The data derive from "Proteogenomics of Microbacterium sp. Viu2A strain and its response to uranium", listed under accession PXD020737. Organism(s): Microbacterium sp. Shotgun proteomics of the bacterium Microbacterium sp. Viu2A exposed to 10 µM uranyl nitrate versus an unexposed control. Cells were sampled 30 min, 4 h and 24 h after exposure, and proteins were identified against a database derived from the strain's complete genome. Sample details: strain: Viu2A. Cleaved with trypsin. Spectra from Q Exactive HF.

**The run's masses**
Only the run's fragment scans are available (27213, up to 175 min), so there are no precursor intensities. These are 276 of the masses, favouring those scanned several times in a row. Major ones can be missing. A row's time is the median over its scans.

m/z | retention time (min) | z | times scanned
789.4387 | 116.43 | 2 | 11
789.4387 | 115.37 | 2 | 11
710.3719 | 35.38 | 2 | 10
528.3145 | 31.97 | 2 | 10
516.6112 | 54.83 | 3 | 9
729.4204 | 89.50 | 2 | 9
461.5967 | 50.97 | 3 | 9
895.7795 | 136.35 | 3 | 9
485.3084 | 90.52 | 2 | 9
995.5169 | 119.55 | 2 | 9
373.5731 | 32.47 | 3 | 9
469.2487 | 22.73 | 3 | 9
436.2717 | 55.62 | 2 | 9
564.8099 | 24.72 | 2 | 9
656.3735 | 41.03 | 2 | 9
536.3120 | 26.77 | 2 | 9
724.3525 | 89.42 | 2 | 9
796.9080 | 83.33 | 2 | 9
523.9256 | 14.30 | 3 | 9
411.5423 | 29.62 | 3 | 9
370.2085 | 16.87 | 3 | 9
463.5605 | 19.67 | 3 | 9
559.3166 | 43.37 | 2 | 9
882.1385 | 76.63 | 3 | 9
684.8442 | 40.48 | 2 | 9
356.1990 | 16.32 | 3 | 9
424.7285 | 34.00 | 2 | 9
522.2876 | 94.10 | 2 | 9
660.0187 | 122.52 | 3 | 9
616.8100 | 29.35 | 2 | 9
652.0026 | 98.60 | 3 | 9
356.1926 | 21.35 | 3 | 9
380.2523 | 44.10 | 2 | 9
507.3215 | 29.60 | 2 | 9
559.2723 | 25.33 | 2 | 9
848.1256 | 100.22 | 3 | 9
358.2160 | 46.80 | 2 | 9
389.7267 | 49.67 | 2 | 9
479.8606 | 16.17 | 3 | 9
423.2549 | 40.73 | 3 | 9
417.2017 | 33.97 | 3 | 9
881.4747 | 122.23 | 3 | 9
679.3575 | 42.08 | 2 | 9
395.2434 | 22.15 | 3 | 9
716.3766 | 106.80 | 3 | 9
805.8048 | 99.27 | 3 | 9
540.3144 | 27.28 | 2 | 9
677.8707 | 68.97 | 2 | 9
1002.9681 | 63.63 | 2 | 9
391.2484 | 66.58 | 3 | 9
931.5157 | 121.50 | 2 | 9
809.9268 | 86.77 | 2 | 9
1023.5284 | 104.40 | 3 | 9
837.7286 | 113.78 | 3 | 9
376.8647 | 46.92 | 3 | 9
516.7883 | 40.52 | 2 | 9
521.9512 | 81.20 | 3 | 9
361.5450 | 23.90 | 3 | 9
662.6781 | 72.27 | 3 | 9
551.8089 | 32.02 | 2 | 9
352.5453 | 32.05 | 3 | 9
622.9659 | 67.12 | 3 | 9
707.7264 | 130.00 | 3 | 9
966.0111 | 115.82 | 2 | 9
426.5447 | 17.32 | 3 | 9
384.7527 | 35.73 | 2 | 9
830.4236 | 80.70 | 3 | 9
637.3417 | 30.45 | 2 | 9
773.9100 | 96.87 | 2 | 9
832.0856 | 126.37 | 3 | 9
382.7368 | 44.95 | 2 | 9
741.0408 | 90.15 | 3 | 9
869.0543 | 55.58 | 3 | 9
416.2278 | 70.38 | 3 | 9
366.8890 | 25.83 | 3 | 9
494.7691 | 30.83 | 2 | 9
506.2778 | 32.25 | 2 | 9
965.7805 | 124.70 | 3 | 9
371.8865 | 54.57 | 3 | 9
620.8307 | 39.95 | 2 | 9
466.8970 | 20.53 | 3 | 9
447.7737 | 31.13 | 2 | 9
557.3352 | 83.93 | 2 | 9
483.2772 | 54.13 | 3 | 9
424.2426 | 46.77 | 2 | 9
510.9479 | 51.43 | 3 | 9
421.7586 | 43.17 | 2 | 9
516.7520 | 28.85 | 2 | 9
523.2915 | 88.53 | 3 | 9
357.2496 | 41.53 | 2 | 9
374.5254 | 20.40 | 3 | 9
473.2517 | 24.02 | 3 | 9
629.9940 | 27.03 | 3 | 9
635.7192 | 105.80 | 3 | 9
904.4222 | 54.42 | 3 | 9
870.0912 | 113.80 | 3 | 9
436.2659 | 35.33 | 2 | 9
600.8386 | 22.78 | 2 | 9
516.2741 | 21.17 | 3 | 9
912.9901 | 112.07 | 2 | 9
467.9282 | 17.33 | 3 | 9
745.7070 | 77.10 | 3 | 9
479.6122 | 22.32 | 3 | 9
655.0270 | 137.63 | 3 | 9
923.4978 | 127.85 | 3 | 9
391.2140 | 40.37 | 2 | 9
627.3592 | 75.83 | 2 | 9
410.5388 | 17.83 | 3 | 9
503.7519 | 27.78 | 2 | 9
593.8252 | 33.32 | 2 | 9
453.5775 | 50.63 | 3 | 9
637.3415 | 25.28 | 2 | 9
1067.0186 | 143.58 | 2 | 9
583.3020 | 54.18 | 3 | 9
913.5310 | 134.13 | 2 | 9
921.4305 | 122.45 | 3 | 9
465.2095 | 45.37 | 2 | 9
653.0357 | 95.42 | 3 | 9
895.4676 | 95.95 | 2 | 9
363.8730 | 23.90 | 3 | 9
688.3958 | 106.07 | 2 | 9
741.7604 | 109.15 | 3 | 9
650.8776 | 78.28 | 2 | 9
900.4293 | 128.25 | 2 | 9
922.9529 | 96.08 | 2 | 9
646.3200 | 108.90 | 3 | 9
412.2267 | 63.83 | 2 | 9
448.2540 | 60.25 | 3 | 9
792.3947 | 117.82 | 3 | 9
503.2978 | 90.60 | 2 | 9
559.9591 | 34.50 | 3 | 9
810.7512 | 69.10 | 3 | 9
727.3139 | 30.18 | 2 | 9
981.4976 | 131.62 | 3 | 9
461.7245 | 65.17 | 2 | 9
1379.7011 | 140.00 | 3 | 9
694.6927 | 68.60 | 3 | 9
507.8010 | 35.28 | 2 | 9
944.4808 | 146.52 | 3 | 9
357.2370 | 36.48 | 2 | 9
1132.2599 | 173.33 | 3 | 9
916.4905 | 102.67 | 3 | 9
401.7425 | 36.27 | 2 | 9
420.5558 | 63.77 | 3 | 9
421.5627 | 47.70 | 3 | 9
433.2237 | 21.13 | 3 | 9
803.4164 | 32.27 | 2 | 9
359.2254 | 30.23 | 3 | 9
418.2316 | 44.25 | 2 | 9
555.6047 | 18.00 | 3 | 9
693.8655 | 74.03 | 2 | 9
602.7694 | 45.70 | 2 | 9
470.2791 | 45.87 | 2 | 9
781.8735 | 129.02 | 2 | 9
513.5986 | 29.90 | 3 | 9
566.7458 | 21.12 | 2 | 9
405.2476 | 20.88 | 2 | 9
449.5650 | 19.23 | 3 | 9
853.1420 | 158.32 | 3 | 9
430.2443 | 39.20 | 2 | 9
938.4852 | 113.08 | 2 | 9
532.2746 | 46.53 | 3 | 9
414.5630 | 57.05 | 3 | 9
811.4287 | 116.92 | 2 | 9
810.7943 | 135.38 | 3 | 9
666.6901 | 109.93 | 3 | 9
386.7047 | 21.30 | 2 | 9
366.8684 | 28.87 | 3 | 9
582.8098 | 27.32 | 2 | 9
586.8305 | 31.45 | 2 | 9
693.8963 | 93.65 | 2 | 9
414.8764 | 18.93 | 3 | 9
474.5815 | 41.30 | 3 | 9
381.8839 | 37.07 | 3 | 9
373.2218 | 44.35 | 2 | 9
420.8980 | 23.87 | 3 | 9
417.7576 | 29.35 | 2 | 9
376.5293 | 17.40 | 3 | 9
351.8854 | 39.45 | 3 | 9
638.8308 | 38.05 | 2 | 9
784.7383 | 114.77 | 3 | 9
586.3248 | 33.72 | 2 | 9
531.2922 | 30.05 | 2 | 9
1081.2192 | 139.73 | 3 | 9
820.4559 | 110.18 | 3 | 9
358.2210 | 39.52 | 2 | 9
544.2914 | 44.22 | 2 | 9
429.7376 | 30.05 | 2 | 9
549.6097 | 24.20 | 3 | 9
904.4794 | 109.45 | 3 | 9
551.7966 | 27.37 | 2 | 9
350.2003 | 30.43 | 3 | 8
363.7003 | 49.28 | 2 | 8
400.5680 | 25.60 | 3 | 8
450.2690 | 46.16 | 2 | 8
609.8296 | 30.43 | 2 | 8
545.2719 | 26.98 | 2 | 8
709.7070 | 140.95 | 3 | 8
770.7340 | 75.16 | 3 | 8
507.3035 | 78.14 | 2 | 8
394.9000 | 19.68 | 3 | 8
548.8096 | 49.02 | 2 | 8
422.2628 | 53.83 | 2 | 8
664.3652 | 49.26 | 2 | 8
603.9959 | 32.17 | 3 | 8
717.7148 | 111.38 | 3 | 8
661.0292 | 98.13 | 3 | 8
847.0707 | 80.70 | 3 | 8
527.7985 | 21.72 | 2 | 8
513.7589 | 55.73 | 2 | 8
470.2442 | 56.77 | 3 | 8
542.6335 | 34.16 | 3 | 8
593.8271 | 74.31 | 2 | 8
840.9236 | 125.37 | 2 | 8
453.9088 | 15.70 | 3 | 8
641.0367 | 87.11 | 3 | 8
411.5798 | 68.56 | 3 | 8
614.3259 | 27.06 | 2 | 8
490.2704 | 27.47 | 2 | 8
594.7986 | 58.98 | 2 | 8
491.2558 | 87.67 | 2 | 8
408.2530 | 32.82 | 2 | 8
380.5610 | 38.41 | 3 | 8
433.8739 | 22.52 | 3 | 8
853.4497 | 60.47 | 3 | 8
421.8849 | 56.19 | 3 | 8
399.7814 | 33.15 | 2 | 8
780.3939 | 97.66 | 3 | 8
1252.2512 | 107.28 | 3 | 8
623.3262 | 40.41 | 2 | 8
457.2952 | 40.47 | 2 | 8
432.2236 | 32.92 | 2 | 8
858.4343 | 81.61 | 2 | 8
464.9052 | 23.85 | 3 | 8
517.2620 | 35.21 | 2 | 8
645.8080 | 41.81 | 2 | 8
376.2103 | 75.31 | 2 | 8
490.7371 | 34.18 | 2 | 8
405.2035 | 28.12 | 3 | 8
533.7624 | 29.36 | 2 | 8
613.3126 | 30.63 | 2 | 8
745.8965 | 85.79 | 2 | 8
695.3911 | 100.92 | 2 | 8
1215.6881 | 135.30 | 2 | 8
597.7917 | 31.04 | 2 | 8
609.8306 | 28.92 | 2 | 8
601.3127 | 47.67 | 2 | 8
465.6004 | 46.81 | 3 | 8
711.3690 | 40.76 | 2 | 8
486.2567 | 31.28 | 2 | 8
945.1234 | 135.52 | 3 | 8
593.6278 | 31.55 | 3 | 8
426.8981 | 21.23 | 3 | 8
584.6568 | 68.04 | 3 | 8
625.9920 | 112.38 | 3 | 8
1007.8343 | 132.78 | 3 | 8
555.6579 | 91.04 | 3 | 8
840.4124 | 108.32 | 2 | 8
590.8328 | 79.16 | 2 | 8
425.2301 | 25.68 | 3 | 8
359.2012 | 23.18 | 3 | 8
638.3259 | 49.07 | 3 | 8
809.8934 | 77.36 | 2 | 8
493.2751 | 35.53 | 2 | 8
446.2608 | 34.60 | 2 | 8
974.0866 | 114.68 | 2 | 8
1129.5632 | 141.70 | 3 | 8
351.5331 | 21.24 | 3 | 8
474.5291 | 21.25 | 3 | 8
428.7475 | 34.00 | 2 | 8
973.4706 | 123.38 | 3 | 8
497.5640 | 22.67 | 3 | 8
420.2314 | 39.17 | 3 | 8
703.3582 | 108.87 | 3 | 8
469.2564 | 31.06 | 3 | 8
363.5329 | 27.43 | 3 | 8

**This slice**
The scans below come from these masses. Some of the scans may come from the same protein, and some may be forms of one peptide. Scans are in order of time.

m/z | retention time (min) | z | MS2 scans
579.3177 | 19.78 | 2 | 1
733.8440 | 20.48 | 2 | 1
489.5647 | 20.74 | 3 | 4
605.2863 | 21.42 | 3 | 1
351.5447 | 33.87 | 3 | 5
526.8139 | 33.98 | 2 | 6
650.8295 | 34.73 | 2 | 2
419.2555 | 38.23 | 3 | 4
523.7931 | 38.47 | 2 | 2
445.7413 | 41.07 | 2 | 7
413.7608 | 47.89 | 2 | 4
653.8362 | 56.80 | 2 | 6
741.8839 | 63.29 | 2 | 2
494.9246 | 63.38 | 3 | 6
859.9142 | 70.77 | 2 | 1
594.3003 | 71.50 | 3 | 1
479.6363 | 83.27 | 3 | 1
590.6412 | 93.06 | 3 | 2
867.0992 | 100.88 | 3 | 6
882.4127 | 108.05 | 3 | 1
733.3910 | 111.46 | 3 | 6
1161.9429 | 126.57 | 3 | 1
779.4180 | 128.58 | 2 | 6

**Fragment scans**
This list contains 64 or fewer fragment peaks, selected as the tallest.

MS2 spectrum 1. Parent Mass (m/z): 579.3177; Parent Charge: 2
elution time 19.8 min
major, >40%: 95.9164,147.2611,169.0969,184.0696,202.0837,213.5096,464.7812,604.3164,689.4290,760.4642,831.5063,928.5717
Putative IDs:
* NDPAATIATKR, probability 90%
Protein: Enoyl-CoA hydratase/isomerase family protein (NMQ05_05820, A0ACD4B965, Microbacterium maritypicum)
Assigned peaks:
169.0969 int PA
202.0837 a2
464.7812 y9 2+
689.4290 y6
760.4642 y7
831.5063 y8

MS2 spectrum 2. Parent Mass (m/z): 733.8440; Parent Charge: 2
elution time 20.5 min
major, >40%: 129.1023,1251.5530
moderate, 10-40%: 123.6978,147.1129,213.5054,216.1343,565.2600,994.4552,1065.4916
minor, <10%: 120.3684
Putative IDs:
* SKGEAGTGDVSEAMK, probability 90%
Protein: Pyridoxal 5'-phosphate synthase subunit PdxS (pdxS, A0AAD3X558, Microbacterium maritypicum)
Assigned peaks:
129.1023 y1-H2O
147.1129 y1
216.1343 b2
565.2600 y5
994.4552 y10
1065.4916 y11
1251.5530 y13

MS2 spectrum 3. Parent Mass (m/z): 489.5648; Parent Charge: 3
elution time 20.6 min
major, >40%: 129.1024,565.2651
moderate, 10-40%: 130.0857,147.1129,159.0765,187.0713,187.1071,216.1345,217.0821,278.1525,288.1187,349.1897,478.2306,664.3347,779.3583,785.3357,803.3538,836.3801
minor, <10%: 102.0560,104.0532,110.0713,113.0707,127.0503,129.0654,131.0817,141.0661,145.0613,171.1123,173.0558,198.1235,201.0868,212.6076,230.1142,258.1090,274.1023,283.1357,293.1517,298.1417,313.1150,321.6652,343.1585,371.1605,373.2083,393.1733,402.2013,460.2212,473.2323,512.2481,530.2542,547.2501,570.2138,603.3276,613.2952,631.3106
The same neutral mass as scan 2, at another charge and at about the same time. The peaks in common include that scan's b2, y1 and y5.
Putative IDs:
* SKGEAGTGDVSEAMK, probability 99%
Protein: Pyridoxal 5'-phosphate synthase subunit PdxS (pdxS, A0AAD3X558, Microbacterium maritypicum)
Assigned peaks:
102.0560 Imm-E
104.0532 Imm-M
129.0654 int AG
129.1024 y1-H2O
130.0857 y1-NH3
131.0817 int GT-CO
141.0661 int GT-H2O
145.0613 int GD-CO
147.1129 y1
159.0765 int GT
173.0558 int GD
187.0713 int GE
187.1071 int VS
198.1235 b2-H2O
201.0868 int EA
216.1345 b2
217.0821 int SE
230.1142 int AGT
258.1090 int GEA
274.1023 int TGD
278.1525 y2
283.1357 y5 2+
288.1187 int SEA
349.1897 y3
393.1733 b9-H2O 2+
402.2013 b4
460.2212 y4-H2O
473.2323 b5
478.2306 y4
512.2481 b6-H2O
530.2542 b6
547.2501 y5-H2O
565.2651 y5
613.2952 b7-H2O
631.3106 b7
664.3347 y6
779.3583 y7
785.3357 b9-H2O
803.3538 b9
836.3801 y8

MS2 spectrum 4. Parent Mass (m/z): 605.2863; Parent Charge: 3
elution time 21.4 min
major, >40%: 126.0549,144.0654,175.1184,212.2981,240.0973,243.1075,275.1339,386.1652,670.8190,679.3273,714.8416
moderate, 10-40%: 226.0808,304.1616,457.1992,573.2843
Putative IDs:
* (ac)-TNQAPDEAAREREER, probability 90%
Protein: DUF1844 domain-containing protein (MLI01_11500, A0A4Y4B391, Microbacterium maritypicum)
Assigned peaks:
144.0654 b1
175.1184 y1
240.0973 b2-H2O
243.1075 int NQ
304.1616 y2
386.1652 b3
457.1992 b4
573.2843 y9 2+
670.8190 y11-NH3 2+
679.3273 y11 2+
714.8416 y12 2+

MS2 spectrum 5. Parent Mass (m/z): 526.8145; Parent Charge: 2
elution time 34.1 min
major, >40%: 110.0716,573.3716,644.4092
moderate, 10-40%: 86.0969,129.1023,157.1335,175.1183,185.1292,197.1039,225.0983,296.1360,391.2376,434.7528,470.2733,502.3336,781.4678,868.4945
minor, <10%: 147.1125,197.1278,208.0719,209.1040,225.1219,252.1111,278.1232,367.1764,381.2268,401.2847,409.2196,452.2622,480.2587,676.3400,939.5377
Putative IDs:
* LASHAATLLR, probability 99%
Protein: 50S ribosomal protein L13 (rplM, A0ACD4B998, Microbacterium maritypicum)
Assigned peaks:
86.0969 Imm-L/I
110.0716 Imm-H
157.1335 a2
175.1183 y1
185.1292 b2
197.1039 int SH-CO
209.1040 int HA
225.0983 int SH
278.1232 int ASH-H2O
296.1360 int ASH
381.2268 a4
391.2376 y7 2+
401.2847 y3
409.2196 b4
434.7528 y8 2+
452.2622 a5
470.2733 y9 2+
480.2587 b5
502.3336 y4
573.3716 y5
644.4092 y6
781.4678 y7
868.4945 y8
939.5377 y9

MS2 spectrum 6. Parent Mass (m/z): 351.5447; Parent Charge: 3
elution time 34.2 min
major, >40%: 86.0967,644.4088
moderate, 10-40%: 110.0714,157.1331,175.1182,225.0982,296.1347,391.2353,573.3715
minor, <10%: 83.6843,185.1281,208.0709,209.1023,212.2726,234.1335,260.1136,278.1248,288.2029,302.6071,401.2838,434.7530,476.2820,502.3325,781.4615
The same neutral mass as scan 5, at another charge and at about the same time. Shared peaks include that scan's y1, y3, y4, y5, y6, y7, y7 2+ and y8 2+.
Putative IDs:
* LASHAATLLR, probability 99%
Protein: 50S ribosomal protein L13 (rplM, A0ACD4B998, Microbacterium maritypicum)
Assigned peaks:
86.0967 Imm-L/I
110.0714 Imm-H
157.1331 a2
175.1182 y1
185.1281 b2
209.1023 int HA
225.0982 int SH
278.1248 int ASH-H2O
288.2029 y2
296.1347 int ASH
391.2353 y7 2+
401.2838 y3
434.7530 y8 2+
502.3325 y4
573.3715 y5
644.4088 y6
781.4615 y7

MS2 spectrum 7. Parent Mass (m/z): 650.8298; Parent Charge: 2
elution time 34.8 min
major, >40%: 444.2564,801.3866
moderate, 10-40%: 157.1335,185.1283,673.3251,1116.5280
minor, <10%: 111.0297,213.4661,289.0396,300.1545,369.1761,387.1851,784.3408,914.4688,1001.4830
Putative IDs:
* LADSLQNDPATR, probability 99%
Protein: DUF445 domain-containing protein (NMQ05_13345, A0ACD4B3R1, Microbacterium maritypicum)
Assigned peaks:
157.1335 a2
185.1283 b2
300.1545 b3
369.1761 b4-H2O
387.1851 b4
444.2564 y4
673.3251 y6
801.3866 y7
914.4688 y8
1116.5280 y10

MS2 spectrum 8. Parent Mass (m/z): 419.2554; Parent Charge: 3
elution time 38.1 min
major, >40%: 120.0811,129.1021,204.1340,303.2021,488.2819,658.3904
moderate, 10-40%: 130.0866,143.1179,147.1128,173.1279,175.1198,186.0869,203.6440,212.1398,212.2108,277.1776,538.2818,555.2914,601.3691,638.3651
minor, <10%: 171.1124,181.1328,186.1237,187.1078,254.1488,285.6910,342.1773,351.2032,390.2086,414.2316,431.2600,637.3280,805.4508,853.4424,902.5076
Putative IDs:
* KKPPFGIGQVGK, probability 99%
Protein: Glycine--tRNA ligase (NMQ05_16380, A0ACD4B4R8, Microbacterium maritypicum)
Assigned peaks:
120.0811 Imm-F
129.1021 b2 2+
130.0866 y1-NH3
143.1179 int GI-CO
147.1128 y1
171.1124 int GI
186.0869 int GQ
186.1237 y2-H2O
187.1078 y2-NH3
204.1340 y2
303.2021 y3
342.1773 int GQVG
414.2316 y4-NH3
431.2600 y4
488.2819 y5
601.3691 y6
638.3651 b6-NH3
658.3904 y7
805.4508 y8
902.5076 y9

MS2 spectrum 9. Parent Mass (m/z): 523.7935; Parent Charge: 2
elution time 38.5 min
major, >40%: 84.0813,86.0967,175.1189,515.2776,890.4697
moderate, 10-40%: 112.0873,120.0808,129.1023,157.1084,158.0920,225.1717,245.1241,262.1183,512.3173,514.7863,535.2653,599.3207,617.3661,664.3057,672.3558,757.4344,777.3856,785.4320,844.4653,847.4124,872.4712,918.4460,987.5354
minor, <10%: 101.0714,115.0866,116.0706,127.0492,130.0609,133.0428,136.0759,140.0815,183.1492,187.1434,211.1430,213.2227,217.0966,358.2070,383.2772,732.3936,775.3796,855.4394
Putative IDs:
* RLIEC(cam)LSR, probability 99%
Protein: Ribonuclease E (F6W70_09845, A0AAD3X5V5, Microbacterium maritypicum)
Assigned peaks:
86.0967 Imm-L/I
112.0873 Imm-R-NH3
133.0428 Imm-C(cam)
157.1084 y1-H2O
158.0920 y1-NH3
175.1189 y1
245.1241 y2-NH3
358.2070 y3-NH3
383.2772 b3
512.3173 b4
514.7863 prec-H2O 2+
515.2776 prec-NH3 2+
535.2653 y4
664.3057 y5
672.3558 b5
757.4344 a6
777.3856 y6
785.4320 b6
844.4653 a7
855.4394 b7-NH3
872.4712 b7
890.4697 y7

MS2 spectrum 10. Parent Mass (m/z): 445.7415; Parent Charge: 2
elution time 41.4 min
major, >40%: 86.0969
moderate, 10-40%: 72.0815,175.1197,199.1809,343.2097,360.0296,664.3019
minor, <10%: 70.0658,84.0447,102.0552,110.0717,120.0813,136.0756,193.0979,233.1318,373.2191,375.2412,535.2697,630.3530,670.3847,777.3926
Compared with scan 9, the neutral mass is about 156.10 Da lighter. The peaks in common include that scan's y1, y4, y5 and y6.
Putative IDs:
* LIEC(cam)LSR, probability 99%
Protein: Ribonuclease E (F6W70_09845, A0AAD3X5V5, Microbacterium maritypicum)
Assigned peaks:
84.0447 Imm-E-H2O
86.0969 Imm-L/I
102.0552 Imm-E
175.1197 y1
199.1809 a2
375.2412 y3
535.2697 y4
664.3019 y5
777.3926 y6

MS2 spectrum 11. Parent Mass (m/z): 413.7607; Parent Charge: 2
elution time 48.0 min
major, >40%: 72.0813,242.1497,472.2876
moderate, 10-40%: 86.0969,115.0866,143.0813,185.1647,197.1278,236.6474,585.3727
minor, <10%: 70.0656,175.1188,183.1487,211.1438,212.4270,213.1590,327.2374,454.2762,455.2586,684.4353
Putative IDs:
* AAVLPLSR, probability 99%
Protein: Glycine--tRNA ligase (NMQ05_16380, A0ACD4B4R8, Microbacterium maritypicum)
Assigned peaks:
70.0656 Imm-P
72.0813 Imm-V
86.0969 Imm-L/I
115.0866 a2
143.0813 b2
175.1188 y1
183.1487 int LP-CO
185.1647 int VL-CO
211.1438 int LP
213.1590 int VL
236.6474 y4 2+
242.1497 b3
454.2762 y4-H2O
455.2586 y4-NH3
472.2876 y4
585.3727 y5
684.4353 y6

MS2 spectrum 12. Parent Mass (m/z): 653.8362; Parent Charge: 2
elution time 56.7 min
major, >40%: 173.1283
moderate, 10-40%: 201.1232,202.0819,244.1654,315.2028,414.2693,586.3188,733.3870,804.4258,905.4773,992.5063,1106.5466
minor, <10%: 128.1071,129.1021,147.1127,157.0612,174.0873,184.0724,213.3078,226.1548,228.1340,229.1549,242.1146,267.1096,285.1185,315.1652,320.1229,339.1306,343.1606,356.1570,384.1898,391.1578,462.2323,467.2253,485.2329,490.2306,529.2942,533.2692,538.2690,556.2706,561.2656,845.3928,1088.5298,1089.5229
Putative IDs:
* SINSTAFGDVAPK, probability 99%
Protein: Extracellular solute-binding protein (PWF71_13310, A0AAJ5V9D1, Microbacterium maritypicum)
Assigned peaks:
129.1021 y1-H2O
147.1127 y1
173.1283 a2
174.0873 int NS-CO
184.0724 int NS-H2O
201.1232 b2
202.0819 int NS
226.1548 y2-H2O
228.1340 int IN
244.1654 y2
315.1652 b3
315.2028 y3
320.1229 int FGD
343.1606 int GDVA
384.1898 b4-H2O
391.1578 int AFGD
414.2693 y4
485.2329 b5-H2O
529.2942 y5
556.2706 b6-H2O
586.3188 y6
733.3870 y7
804.4258 y8
905.4773 y9
992.5063 y10
1088.5298 y11-H2O
1089.5229 y11-NH3
1106.5466 y11

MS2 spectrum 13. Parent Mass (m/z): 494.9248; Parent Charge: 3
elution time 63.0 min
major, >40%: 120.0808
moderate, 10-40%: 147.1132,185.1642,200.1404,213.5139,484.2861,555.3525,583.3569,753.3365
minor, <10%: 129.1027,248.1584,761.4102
Putative IDs:
* IVRDVFNEDFTK, probability 90%
Protein: Ribonuclease E (F6W70_09845, A0AAD3X5V5, Microbacterium maritypicum)
Assigned peaks:
120.0808 Imm-F
129.1027 y1-H2O
147.1132 y1
185.1642 a2
248.1584 y2
484.2861 b4
583.3569 b5
753.3365 y6

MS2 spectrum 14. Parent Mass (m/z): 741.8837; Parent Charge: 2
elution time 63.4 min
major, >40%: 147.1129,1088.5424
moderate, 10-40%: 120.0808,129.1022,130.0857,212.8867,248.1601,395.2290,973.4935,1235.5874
Putative IDs:
* IVRDVFNEDFTK, probability 90%
Protein: Ribonuclease E (F6W70_09845, A0AAD3X5V5, Microbacterium maritypicum)
Assigned peaks:
120.0808 Imm-F
129.1022 y1-H2O
130.0857 y1-NH3
147.1129 y1
248.1601 y2
395.2290 y3
973.4935 b8
1088.5424 b9
1235.5874 b10

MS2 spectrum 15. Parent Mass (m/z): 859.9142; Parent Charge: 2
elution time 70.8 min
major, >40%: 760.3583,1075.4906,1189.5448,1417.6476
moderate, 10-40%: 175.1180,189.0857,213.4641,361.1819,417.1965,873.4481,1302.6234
Putative IDs:
* TSIDLNSDLGENVADR, probability 99%
Protein: 5-oxoprolinase subunit A (pxpA, A0AAD3ZY45, Microbacterium maritypicum)
Assigned peaks:
175.1180 y1
189.0857 b2
361.1819 y3
417.1965 b4
760.3583 y7
873.4481 y8
1075.4906 y10
1189.5448 y11
1302.6234 y12
1417.6476 y13

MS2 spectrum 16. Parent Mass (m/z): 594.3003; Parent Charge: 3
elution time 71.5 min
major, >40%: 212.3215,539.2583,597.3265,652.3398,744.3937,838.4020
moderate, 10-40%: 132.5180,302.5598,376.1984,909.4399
Putative IDs:
* HRGFVFQAGEIYGGSR, probability 90%
Protein: Glycine--tRNA ligase (NMQ05_16380, A0ACD4B4R8, Microbacterium maritypicum)
Assigned peaks:
376.1984 y4
539.2583 y5
597.3265 b5
652.3398 y6
744.3937 b6
838.4020 y8
909.4399 y9

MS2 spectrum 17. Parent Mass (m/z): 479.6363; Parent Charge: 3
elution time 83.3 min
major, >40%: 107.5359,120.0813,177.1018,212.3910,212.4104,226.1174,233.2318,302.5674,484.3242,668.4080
Putative IDs:
* LGVRLELATPVLR, probability 60%
Protein: Putative dipeptidase PepE (MLI01_01380, A0A4Y4B5R5, Microbacterium maritypicum), if the peptide is right
Assigned peaks:
484.3242 y4
668.4080 b6

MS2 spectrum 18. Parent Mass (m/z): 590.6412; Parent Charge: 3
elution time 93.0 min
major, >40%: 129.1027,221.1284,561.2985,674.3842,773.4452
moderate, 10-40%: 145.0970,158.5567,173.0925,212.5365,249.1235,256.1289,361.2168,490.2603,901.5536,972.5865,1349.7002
Putative IDs:
* ATTFFDDAKVIAEVSR, probability 99%
Protein: Pyridoxal 5'-phosphate synthase subunit PdxS (pdxS, A0AAD3X558, Microbacterium maritypicum)
Assigned peaks:
145.0970 a2
173.0925 b2
221.1284 int TF-CO
249.1235 int TF
256.1289 b3-H2O
361.2168 y3
490.2603 y4
561.2985 y5
674.3842 y6
773.4452 y7
901.5536 y8
972.5865 y9
1349.7002 y12

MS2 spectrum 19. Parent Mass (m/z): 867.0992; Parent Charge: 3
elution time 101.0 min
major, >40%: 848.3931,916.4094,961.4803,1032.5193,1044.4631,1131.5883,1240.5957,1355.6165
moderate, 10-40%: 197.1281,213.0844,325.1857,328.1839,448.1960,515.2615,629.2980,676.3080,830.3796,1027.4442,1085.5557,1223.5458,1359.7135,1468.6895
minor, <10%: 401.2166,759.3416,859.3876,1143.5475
Putative IDs:
* FYHLDTAIAVLDPVQGTENGGPER, probability 99%
Protein: Amidinotransferase (F6W70_01740, A0A4Y4BAQ2, Microbacterium maritypicum)
Assigned peaks:
197.1281 int PV
325.1857 int PVQ
328.1839 int VLD
401.2166 y3
448.1960 b3
515.2615 y5
629.2980 y6
676.3080 b5
759.3416 b6-H2O
830.3796 b7-H2O
848.3931 b7
859.3876 y8
916.4094 y9
961.4803 b8
1027.4442 y10-NH3
1032.5193 b9
1044.4631 y10
1131.5883 b10
1143.5475 y11
1223.5458 y12-NH3
1240.5957 y12
1355.6165 y13
1359.7135 b12
1468.6895 y14

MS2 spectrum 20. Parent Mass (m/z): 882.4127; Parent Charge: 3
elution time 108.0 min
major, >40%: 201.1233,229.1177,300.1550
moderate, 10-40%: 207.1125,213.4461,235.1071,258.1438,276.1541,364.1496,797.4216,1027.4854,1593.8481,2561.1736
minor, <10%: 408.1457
Putative IDs:
* VEAYEDETDPFDAFRITEQIEK, probability 60%
Protein: Ribonuclease E (F6W70_09845, A0AAD3X5V5, Microbacterium maritypicum), if the peptide is right
Assigned peaks:
201.1233 a2
207.1125 int AY-CO
229.1177 b2
235.1071 int AY
258.1438 y2-H2O
276.1541 y2
300.1550 b3
364.1496 int EAY
797.4216 y13 2+
1027.4854 y17 2+

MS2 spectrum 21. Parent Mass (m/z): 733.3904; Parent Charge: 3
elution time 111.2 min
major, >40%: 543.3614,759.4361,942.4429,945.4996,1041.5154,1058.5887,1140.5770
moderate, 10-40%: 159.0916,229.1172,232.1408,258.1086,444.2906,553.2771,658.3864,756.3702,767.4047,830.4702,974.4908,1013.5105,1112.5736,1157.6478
Putative IDs:
* AGEVQRDWVVIDATDVVLGR, probability 99%
Protein: 50S ribosomal protein L13 (rplM, A0ACD4B998, Microbacterium maritypicum)
Assigned peaks:
159.0916 Imm-W
229.1172 int EV
232.1408 y2
258.1086 b3
444.2906 y4
543.3614 y5
658.3864 y6
756.3702 b7
759.4361 y7
830.4702 y8
942.4429 b8
945.4996 y9
1013.5105 a9
1041.5154 b9
1058.5887 y10
1140.5770 b10
1157.6478 y11

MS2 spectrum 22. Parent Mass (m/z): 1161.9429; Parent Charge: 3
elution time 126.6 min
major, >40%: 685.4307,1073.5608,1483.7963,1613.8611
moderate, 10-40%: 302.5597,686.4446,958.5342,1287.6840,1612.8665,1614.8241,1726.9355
Putative IDs:
* VNGDLKDLATTVTDTDVIEPVTIDSADGLNILR, probability 60%
Protein: Threonine--tRNA ligase (thrS, A0AAD3X8C7, Microbacterium maritypicum), if the peptide is right
Assigned peaks:
685.4307 y6
958.5342 y9
1073.5608 y10
1287.6840 y12
1483.7963 y14
1612.8665 y15
1613.8611 y15 M+1

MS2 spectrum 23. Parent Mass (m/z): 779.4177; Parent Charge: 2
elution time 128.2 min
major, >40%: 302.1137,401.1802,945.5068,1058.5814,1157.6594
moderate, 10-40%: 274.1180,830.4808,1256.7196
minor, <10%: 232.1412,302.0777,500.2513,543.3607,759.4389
Compared with scan 21, the neutral mass is about 640.33 Da lighter. Shared peaks include scan 21's y2, y5, y7, y8, y9, y10 and y11. Moved by the same mass: scan 21's b8 to 302.1137 (b2 here), b9 to 401.1802 (b3 here), b10 to 500.2513 (b4 here).
Putative IDs:
* DWVVIDATDVVLGR, probability 99%
Protein: 50S ribosomal protein L13 (rplM, A0ACD4B998, Microbacterium maritypicum)
Assigned peaks:
232.1412 y2
274.1180 a2
302.1137 b2
401.1802 b3
500.2513 b4
543.3607 y5
759.4389 y7
830.4808 y8
945.5068 y9
1058.5814 y10
1157.6594 y11
1256.7196 y12

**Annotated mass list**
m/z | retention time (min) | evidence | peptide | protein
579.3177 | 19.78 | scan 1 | NDPAATIATKR | Enoyl-CoA hydratase/isomerase family protein (A0ACD4B965)
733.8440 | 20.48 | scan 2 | SKGEAGTGDVSEAMK | pdxS
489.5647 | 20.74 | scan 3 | SKGEAGTGDVSEAMK | pdxS
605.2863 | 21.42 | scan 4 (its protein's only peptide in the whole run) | (ac)-TNQAPDEAAREREER | DUF1844 domain-containing protein (A0A4Y4B391) (rests on one peptide)
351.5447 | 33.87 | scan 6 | LASHAATLLR | rplM
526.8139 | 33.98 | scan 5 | LASHAATLLR | rplM
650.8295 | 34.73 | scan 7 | LADSLQNDPATR | DUF445 domain-containing protein (A0ACD4B3R1)
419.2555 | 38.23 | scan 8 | KKPPFGIGQVGK | Glycine--tRNA ligase (A0ACD4B4R8)
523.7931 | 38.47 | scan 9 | RLIEC(cam)LSR | Ribonuclease E (A0AAD3X5V5)
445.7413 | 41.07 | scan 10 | LIEC(cam)LSR | Ribonuclease E (A0AAD3X5V5)
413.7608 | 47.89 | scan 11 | AAVLPLSR | Glycine--tRNA ligase (A0ACD4B4R8)
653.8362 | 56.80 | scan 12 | SINSTAFGDVAPK | Extracellular solute-binding protein (A0AAJ5V9D1)
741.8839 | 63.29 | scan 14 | IVRDVFNEDFTK | Ribonuclease E (A0AAD3X5V5)
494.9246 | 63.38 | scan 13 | IVRDVFNEDFTK | Ribonuclease E (A0AAD3X5V5)
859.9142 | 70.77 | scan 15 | TSIDLNSDLGENVADR | pxpA
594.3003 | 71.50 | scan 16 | HRGFVFQAGEIYGGSR | Glycine--tRNA ligase (A0ACD4B4R8)
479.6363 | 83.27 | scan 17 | LGVRLELATPVLR (uncertain) | Putative dipeptidase PepE (A0A4Y4B5R5), if the peptide is right
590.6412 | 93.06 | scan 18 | ATTFFDDAKVIAEVSR | pdxS
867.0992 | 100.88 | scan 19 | FYHLDTAIAVLDPVQGTENGGPER | Amidinotransferase (A0A4Y4BAQ2)
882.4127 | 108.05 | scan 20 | VEAYEDETDPFDAFRITEQIEK (uncertain) | Ribonuclease E (A0AAD3X5V5), if the peptide is right
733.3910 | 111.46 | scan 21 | AGEVQRDWVVIDATDVVLGR | rplM
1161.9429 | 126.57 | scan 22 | VNGDLKDLATTVTDTDVIEPVTIDSADGLNILR (uncertain) | thrS, if the peptide is right
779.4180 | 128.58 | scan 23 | DWVVIDATDVVLGR | rplM

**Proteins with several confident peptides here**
- Scans 2, 3 and 18: 2 peptides of Pyridoxal 5'-phosphate synthase subunit PdxS (pdxS, A0AAD3X558, Microbacterium maritypicum). These scans cover residues 151-165 and 257-272 of its 297 residues.
- Scans 5, 6, 21 and 23: 3 peptides of 50S ribosomal protein L13 (rplM, A0ACD4B998, Microbacterium maritypicum). These scans cover residues 9-38 of its 148 residues.
- Scans 8, 11 and 16: 3 peptides of Glycine--tRNA ligase (NMQ05_16380, A0ACD4B4R8, Microbacterium maritypicum). These scans cover residues 16-31, 181-192 and 368-375 of its 461 residues.
- Scans 9, 10, 13 and 14: 3 peptides of Ribonuclease E (F6W70_09845, A0AAD3X5V5, Microbacterium maritypicum). These scans cover residues 496-507 and 641-648 of its 864 residues. Scan 20 may belong here too.